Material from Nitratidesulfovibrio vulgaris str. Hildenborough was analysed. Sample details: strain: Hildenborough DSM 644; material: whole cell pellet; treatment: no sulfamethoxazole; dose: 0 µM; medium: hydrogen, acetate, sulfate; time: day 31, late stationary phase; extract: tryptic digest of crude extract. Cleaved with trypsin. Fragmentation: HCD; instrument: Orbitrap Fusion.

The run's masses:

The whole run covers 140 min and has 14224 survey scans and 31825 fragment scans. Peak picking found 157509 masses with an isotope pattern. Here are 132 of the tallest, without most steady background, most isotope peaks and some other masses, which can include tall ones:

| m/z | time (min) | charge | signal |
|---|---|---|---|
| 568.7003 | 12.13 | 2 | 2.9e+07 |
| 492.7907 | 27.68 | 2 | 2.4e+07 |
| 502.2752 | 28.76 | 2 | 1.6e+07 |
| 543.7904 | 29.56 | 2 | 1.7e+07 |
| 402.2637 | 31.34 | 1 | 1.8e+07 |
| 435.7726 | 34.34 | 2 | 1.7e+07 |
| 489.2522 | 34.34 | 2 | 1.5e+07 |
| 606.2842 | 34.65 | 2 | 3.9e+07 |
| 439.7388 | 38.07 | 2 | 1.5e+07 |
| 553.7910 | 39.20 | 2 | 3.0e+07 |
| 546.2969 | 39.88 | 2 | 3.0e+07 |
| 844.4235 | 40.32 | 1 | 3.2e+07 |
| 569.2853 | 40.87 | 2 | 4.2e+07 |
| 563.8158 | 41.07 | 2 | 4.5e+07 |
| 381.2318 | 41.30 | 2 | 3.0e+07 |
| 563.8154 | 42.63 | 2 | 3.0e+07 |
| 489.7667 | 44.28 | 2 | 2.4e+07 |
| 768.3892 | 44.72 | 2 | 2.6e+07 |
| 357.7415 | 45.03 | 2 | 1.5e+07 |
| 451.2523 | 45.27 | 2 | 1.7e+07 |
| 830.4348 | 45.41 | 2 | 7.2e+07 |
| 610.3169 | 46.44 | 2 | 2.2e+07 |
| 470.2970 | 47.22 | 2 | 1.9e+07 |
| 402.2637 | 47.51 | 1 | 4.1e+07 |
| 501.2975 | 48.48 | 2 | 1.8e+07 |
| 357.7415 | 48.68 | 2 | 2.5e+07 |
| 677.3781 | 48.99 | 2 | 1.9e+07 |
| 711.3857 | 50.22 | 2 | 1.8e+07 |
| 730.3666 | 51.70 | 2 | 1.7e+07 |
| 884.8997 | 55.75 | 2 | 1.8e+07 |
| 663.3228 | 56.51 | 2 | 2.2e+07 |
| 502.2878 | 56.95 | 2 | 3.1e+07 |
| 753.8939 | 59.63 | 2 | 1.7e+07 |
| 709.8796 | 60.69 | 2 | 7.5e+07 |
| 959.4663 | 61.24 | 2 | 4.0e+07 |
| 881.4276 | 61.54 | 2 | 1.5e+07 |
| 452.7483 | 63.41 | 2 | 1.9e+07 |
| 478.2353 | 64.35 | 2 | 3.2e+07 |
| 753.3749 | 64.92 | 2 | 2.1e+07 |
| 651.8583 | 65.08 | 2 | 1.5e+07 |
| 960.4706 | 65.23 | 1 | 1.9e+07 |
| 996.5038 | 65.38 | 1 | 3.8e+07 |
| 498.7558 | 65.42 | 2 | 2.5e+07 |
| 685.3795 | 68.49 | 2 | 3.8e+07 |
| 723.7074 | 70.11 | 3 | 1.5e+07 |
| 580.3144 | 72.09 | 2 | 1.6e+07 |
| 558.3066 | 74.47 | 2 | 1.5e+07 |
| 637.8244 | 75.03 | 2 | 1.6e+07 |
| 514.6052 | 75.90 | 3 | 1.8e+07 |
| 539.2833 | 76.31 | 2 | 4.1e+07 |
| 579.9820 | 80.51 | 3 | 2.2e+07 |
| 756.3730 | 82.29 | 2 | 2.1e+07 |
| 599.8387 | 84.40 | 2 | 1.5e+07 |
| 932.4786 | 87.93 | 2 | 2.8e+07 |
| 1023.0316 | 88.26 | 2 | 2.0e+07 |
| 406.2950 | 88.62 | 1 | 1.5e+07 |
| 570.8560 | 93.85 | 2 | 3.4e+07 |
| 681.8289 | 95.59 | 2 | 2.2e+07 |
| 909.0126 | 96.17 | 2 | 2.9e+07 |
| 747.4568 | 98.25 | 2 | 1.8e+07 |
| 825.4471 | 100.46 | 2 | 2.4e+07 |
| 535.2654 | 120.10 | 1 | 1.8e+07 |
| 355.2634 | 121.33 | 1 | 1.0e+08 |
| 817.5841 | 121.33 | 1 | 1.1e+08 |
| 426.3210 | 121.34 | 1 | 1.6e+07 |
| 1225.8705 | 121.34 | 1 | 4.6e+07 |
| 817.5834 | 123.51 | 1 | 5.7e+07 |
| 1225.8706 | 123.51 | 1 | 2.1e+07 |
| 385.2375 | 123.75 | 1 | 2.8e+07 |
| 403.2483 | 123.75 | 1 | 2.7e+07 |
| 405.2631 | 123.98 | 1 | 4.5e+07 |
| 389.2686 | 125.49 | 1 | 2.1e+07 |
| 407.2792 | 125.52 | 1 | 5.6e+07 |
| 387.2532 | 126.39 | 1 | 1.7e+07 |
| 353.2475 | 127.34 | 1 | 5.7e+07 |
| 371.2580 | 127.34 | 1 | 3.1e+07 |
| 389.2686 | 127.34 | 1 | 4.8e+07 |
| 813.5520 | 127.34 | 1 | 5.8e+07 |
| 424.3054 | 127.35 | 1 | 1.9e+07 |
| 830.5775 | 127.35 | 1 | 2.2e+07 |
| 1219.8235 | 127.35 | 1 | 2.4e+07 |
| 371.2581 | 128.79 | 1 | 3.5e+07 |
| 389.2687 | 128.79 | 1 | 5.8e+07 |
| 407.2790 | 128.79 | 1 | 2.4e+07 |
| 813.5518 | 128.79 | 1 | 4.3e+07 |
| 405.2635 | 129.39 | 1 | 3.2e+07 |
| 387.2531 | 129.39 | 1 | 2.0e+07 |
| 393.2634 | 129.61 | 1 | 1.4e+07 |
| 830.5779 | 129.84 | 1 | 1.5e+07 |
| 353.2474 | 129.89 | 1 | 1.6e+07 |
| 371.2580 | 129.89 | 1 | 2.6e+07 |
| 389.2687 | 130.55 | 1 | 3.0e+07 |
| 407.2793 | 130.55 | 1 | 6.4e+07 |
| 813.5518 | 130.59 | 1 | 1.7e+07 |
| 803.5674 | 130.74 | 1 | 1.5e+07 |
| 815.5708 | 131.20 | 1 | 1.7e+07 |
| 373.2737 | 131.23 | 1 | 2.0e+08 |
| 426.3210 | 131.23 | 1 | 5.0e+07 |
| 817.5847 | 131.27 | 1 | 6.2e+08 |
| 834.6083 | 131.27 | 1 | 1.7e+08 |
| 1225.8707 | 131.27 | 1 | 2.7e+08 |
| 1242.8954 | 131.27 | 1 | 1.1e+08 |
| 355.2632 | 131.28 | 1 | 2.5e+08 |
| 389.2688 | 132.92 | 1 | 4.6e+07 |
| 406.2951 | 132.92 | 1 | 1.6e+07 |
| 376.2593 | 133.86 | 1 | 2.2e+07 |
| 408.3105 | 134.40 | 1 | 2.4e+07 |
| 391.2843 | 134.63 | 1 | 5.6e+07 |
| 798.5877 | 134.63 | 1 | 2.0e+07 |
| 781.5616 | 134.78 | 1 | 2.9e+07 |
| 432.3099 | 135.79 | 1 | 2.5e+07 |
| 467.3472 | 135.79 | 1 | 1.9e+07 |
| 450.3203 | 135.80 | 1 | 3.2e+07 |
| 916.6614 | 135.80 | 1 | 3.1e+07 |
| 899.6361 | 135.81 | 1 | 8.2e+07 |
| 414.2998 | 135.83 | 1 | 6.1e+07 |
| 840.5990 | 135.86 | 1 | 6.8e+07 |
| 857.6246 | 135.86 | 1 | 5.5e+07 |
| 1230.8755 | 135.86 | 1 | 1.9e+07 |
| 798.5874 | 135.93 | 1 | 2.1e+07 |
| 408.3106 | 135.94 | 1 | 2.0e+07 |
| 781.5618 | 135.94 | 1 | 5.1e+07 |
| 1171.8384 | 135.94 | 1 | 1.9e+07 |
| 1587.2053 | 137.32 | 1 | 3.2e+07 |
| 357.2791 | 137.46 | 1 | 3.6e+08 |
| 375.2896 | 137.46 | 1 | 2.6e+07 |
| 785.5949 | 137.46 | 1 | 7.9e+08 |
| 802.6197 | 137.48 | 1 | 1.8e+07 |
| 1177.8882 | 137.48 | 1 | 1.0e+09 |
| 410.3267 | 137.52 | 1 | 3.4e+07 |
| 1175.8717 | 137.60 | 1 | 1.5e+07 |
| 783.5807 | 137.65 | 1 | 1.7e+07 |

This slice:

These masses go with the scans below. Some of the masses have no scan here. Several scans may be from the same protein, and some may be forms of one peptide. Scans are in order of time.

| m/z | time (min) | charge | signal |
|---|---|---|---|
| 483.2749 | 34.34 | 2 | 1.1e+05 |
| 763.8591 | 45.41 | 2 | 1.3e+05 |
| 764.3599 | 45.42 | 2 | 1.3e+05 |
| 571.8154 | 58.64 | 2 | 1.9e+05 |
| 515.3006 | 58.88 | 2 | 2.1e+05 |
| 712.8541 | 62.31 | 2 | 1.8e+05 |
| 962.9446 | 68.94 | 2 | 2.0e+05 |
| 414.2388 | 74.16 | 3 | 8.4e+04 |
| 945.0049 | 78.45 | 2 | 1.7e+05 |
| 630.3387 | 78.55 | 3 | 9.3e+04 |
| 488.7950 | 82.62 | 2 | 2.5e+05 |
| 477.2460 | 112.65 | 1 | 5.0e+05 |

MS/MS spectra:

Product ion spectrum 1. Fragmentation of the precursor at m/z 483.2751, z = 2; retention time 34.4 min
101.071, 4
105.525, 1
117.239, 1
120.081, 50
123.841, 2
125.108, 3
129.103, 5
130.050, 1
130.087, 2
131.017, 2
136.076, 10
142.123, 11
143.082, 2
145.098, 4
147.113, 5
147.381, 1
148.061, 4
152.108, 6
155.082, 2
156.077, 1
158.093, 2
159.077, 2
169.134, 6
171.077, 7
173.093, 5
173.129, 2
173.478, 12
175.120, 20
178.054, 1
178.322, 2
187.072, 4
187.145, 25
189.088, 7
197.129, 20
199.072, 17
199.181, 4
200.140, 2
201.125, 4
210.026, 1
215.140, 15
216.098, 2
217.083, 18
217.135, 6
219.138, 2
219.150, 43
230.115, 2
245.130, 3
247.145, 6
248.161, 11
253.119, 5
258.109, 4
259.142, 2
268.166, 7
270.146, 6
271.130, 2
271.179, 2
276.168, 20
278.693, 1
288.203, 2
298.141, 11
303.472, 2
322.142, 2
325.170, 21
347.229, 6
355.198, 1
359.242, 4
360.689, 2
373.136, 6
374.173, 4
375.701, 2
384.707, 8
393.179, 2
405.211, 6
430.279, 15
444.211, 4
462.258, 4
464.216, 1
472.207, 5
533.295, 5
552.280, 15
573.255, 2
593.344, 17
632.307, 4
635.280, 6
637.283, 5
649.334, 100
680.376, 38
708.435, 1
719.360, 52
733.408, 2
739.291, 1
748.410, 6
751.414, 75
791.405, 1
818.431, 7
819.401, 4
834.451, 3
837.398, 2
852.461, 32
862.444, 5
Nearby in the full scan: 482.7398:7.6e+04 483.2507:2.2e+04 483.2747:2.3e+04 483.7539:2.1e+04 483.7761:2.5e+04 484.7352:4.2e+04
Suggested sequence: LTASYAALR
Confidence: very high
Matched peaks:
136.08 imm. Y
158.09 y1-NH3
175.12 y1
187.15 a2
197.13 b2-H2O
215.14 b2
268.17 b3-H2O
271.18 y2-NH3
288.20 y2
322.14 internal ASY
355.20 b4-H2O
359.24 y3
393.18 internal ASYA
430.28 y4
593.34 y5
680.38 y6
733.41 y7-H2O
751.41 y7
834.45 y8-H2O
852.46 y8

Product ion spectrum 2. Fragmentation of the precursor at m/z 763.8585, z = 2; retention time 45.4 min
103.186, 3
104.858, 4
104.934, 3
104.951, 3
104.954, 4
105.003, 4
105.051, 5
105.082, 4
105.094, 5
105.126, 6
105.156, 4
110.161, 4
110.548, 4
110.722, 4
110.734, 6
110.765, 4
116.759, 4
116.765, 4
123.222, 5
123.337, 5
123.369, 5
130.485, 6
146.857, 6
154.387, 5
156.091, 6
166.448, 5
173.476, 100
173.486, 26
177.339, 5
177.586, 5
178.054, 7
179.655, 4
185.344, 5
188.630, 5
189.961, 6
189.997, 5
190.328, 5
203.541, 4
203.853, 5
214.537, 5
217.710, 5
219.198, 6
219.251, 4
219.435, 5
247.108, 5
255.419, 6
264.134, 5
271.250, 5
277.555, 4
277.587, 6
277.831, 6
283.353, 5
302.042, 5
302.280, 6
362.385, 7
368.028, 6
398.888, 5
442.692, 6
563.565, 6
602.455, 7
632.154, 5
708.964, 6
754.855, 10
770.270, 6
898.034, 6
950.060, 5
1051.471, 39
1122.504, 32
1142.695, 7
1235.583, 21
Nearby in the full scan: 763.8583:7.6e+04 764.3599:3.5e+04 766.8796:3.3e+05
Suggested sequence: QYLASGC(cam)C(cam)DVVVR
Confidence: high
Matched peaks:
264.13 a2
754.86 parent-H2O(2+)
1051.47 y9
1122.50 y10
1235.58 y11

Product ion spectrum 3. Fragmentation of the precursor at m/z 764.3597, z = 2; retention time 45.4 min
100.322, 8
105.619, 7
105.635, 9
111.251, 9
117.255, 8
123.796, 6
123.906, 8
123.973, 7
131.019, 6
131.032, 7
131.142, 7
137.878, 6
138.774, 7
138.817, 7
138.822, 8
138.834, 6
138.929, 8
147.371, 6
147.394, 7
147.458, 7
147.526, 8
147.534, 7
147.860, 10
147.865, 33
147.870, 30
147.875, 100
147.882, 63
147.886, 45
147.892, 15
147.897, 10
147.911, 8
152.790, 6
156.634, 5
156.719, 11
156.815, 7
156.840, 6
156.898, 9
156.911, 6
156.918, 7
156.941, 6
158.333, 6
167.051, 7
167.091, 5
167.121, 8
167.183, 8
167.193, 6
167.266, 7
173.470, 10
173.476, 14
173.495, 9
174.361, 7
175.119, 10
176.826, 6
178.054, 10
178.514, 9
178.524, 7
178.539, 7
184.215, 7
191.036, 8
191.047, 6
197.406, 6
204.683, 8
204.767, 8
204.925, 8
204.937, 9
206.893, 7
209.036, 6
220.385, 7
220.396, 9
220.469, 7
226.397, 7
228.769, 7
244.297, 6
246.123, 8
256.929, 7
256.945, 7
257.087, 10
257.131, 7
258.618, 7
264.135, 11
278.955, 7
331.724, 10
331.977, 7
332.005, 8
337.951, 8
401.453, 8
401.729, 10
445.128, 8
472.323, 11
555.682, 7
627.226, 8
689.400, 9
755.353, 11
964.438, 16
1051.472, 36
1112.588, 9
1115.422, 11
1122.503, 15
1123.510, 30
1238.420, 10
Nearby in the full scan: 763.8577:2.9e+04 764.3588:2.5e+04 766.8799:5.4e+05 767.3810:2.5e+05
Suggested sequence: QYLASGC(cam)C(cam)DVVVR as its M+1 isotope
Confidence: moderate
Matched peaks:
175.12 y1
264.14 a2
472.32 y4
755.35 parent-NH3(2+)
964.44 y8
1051.47 y9
1122.50 y10
1123.51 y10 13C

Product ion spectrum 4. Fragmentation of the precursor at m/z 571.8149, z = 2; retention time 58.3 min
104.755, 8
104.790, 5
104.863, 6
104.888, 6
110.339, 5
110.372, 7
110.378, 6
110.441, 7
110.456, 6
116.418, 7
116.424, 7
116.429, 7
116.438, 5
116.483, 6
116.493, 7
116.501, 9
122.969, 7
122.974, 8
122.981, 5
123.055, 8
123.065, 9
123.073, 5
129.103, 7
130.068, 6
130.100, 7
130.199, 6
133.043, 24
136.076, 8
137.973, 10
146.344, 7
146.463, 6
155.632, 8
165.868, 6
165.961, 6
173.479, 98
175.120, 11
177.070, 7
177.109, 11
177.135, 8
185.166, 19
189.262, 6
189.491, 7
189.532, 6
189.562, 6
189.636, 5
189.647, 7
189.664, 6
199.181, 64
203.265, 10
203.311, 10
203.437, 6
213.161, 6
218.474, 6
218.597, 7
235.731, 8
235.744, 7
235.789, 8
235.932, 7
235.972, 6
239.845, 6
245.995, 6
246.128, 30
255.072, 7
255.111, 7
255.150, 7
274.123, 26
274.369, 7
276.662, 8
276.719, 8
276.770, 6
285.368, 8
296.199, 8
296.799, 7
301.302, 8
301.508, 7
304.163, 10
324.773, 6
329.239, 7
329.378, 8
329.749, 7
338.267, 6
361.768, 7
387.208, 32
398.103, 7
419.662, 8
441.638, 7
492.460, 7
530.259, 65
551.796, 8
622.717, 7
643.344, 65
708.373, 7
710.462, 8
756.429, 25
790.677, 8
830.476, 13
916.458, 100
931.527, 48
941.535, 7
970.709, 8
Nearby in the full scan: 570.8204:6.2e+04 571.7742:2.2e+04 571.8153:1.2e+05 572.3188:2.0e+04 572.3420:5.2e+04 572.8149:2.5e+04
Suggested sequence: LIC(cam)ILPEER
Confidence: very high
Matched peaks:
133.04 imm. C(cam)
175.12 y1
199.18 a2
304.16 y2
387.21 b3
530.26 y4
643.34 y5
756.43 y6
916.46 y7

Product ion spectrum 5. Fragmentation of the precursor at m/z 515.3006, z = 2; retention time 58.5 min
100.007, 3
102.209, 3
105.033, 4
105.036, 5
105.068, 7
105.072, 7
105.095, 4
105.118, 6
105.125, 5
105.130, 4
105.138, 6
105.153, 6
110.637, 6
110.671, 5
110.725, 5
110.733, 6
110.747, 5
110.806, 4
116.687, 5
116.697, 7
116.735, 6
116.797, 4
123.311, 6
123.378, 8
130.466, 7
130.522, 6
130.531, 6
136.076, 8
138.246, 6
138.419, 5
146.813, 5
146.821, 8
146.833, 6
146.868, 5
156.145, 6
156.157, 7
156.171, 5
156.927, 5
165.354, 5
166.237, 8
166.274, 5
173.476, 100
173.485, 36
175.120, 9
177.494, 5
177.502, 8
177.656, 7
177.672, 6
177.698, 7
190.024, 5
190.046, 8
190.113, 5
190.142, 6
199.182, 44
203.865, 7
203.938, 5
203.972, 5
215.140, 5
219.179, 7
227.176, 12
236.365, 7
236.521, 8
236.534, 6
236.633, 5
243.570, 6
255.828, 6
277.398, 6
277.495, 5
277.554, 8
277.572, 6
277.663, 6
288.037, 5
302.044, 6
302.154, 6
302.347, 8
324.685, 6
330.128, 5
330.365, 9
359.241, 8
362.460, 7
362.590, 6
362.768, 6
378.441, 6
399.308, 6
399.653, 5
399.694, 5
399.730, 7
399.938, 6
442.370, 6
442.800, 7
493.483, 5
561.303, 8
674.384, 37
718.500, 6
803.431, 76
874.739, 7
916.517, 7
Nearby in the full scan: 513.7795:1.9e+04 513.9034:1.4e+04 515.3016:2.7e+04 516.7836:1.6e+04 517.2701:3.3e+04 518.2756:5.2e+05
Suggested sequence: IIELSDALR
Confidence: very high
Matched peaks:
175.12 y1
199.18 a2
227.18 b2
359.24 y3
561.30 y5
674.38 y6
803.43 y7
916.52 y8

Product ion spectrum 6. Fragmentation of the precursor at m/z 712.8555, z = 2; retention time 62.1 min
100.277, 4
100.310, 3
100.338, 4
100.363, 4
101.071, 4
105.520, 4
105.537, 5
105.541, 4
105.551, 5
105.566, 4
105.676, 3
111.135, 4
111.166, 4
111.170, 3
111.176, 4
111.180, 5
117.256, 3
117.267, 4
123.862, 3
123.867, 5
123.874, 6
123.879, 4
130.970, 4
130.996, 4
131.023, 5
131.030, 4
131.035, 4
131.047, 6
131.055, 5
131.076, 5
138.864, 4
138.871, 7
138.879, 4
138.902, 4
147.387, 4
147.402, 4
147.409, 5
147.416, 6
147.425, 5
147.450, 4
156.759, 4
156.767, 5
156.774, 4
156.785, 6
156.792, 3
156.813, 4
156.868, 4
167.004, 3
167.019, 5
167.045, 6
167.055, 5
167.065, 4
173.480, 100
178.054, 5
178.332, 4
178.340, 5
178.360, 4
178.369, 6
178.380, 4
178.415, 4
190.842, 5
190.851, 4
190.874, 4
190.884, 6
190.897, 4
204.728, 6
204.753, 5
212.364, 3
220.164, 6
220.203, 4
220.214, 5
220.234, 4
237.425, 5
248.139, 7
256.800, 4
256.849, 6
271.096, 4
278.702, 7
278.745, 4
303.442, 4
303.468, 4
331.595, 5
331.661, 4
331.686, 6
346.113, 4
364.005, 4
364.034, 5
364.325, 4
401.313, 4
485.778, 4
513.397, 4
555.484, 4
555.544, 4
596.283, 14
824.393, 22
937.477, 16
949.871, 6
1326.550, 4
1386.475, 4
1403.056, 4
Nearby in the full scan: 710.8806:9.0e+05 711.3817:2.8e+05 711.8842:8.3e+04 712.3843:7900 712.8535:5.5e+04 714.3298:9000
Suggested sequence: SGETLLLDYGSGGR
Confidence: low
Matched peaks:
596.28 y6
824.39 y8
937.48 y9

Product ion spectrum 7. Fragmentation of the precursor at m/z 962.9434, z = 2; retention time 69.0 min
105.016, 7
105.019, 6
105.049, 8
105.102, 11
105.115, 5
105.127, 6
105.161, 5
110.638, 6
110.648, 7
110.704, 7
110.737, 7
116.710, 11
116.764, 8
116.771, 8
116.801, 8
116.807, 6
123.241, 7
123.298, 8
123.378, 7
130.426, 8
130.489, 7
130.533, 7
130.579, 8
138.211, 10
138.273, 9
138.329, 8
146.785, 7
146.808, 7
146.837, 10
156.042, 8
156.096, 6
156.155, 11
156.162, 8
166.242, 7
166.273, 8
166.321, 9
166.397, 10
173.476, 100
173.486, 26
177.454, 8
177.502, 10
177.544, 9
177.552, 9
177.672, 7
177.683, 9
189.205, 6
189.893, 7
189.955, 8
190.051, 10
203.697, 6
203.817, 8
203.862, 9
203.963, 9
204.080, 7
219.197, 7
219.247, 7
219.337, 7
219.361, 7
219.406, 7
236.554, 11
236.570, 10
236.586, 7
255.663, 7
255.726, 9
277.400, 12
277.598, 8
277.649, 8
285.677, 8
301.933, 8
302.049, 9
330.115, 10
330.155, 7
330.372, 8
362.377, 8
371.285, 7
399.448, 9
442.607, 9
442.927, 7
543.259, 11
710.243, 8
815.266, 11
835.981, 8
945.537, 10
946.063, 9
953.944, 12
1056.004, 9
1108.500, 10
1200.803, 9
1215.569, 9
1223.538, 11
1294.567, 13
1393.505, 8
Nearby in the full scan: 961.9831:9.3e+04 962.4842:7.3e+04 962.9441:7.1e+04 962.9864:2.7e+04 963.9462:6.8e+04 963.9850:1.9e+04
Suggested sequence: QGLNFAADVC(cam)SDSASLNR
Confidence: low
Matched peaks:
543.26 b5-NH3
953.94 parent-H2O(2+)
1108.50 y10
1223.54 y11
1294.57 y12

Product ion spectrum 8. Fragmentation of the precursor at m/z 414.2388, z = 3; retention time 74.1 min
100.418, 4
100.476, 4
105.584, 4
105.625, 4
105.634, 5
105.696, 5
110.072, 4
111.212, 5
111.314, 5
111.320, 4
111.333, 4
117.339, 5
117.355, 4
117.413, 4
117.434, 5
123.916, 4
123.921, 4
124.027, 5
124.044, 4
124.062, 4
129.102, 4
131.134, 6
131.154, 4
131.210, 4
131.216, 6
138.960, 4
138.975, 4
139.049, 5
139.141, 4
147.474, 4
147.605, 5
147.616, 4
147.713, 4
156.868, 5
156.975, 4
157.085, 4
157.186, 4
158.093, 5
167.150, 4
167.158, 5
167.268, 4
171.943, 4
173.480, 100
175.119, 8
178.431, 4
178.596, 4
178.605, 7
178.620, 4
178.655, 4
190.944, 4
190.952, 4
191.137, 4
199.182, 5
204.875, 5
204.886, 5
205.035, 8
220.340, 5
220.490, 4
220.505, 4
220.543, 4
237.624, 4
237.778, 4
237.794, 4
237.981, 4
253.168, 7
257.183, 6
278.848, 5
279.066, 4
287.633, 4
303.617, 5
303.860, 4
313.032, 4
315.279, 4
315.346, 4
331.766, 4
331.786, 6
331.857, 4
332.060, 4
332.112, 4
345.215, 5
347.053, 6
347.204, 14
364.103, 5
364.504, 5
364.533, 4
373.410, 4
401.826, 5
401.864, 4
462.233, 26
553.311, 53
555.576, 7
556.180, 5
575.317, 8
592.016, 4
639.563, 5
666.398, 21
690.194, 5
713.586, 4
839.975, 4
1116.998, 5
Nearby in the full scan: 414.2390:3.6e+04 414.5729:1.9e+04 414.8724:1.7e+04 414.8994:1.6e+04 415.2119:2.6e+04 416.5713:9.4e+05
Suggested sequence: LRPADLLDTAR
Confidence: very high
Matched peaks:
158.09 y1-NH3
175.12 y1
253.17 b2-NH3
347.20 y3
462.23 y4
553.31 b5
575.32 y5
666.40 b6

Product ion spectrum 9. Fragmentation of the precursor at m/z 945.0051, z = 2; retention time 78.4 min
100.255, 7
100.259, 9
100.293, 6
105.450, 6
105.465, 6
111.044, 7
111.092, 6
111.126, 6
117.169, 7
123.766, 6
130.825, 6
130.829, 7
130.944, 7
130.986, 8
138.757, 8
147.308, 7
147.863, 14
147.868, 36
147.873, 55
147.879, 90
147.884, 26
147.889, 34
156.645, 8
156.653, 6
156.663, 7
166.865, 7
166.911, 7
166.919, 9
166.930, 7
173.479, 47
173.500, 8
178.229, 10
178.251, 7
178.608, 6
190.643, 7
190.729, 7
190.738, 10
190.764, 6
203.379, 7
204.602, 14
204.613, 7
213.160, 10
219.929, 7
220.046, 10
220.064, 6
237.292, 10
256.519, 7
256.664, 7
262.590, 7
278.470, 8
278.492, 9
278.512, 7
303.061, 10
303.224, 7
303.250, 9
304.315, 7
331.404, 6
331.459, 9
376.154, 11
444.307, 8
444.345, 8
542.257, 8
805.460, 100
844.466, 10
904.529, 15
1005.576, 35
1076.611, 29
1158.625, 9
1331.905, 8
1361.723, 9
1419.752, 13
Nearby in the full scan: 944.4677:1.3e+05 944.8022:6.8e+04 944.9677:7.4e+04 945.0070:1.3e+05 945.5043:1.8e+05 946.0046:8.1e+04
Suggested sequence: VLEEGGDLATVPSIAYVR
Confidence: high
Matched peaks:
213.16 b2
805.46 y7
904.53 y8
1005.58 y9
1076.61 y10

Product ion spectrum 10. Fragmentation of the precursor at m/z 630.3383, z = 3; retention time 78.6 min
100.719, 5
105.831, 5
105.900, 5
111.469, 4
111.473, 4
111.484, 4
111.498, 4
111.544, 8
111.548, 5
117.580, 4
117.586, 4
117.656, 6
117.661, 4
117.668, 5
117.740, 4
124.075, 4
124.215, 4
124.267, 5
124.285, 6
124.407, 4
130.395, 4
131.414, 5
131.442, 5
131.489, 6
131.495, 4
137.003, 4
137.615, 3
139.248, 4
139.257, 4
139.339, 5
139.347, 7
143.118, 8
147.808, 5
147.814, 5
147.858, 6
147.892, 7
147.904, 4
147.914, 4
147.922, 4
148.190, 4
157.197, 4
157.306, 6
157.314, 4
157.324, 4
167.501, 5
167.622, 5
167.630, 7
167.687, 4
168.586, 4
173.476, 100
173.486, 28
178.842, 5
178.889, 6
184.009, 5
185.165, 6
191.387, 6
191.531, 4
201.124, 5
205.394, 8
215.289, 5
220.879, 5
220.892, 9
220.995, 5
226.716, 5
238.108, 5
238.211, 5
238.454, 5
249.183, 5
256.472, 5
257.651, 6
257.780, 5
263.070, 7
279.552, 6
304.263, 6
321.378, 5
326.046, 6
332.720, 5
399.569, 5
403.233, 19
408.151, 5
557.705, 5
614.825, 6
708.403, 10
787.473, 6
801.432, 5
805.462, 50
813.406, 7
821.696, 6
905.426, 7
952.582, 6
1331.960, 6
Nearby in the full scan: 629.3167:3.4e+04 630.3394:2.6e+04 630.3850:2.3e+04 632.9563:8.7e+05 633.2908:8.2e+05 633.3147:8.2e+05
Suggested sequence: VLEEGGDLATVPSIAYVR
Confidence: low
Matched peaks:
185.17 a2
403.23 y7(2+)
708.40 y6
805.46 y7
813.41 b8

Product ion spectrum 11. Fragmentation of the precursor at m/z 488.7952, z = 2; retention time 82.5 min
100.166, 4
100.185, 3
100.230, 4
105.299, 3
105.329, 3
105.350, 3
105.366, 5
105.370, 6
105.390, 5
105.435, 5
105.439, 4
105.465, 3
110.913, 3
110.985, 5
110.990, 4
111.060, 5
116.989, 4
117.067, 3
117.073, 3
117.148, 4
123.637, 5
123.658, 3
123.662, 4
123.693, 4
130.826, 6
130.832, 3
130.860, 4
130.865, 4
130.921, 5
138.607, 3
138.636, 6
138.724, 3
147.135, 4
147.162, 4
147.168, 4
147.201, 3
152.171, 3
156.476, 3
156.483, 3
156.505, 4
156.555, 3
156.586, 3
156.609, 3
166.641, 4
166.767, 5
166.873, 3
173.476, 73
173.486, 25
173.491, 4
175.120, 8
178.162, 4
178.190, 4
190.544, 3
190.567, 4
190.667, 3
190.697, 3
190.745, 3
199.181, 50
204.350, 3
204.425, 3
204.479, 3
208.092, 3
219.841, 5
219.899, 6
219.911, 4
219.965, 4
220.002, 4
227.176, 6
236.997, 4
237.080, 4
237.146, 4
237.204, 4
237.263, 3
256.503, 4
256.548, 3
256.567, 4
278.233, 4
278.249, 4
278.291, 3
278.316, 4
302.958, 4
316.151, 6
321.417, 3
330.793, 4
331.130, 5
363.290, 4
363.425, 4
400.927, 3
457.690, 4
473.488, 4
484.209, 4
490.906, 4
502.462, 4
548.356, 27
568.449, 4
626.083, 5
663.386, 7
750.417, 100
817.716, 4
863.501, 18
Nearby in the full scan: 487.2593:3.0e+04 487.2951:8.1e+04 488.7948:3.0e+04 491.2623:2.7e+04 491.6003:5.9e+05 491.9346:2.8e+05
Suggested sequence: LISDLFLR
Confidence: very high
Matched peaks:
175.12 y1
199.18 a2
227.18 b2
316.15 internal ISD
548.36 y4
663.39 y5
750.42 y6
863.50 y7

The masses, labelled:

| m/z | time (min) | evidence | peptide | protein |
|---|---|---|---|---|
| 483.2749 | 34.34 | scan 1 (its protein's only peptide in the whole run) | LTASYAALR | Glycosyltransferase (Q72AU9) (rests on one peptide) |
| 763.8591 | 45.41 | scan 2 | QYLASGC(cam)C(cam)DVVVR | Radical SAM/B12 binding domain protein (Q726T7) |
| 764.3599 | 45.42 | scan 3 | QYLASGC(cam)C(cam)DVVVR as its M+1 isotope (uncertain) | Radical SAM/B12 binding domain protein (Q726T7), if the peptide is right |
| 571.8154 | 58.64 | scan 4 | LIC(cam)ILPEER | hypE |
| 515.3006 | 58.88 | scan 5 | IIELSDALR | Radical SAM/B12 binding domain protein (Q726T7) |
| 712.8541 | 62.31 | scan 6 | SGETLLLDYGSGGR (uncertain) | hypE, if the peptide is right |
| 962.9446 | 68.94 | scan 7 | QGLNFAADVC(cam)SDSASLNR (uncertain) | hypE, if the peptide is right |
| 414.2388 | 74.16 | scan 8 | LRPADLLDTAR | Radical SAM/B12 binding domain protein (Q726T7) |
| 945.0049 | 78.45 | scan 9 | VLEEGGDLATVPSIAYVR | Radical SAM/B12 binding domain protein (Q726T7) |
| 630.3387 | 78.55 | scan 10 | VLEEGGDLATVPSIAYVR (uncertain) | Radical SAM/B12 binding domain protein (Q726T7), if the peptide is right |
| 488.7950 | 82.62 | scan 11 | LISDLFLR | hypE |
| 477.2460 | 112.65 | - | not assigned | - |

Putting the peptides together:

- Scans 2, 5, 8 and 9: 4 peptides of Radical SAM/B12 binding domain protein (DVU_3019, Q726T7). These scans cover residues 113-125, 138-155, 268-276 and 468-478 of its 485 residues. Scans 3 and 10 may belong here too.
- Scans 4 and 11: 2 peptides of Hydrogenase expression/formation protein HypE (hypE, Q72F88). These scans cover residues 20-27 and 272-280 of its 341 residues. Scans 6 and 7 may belong here too.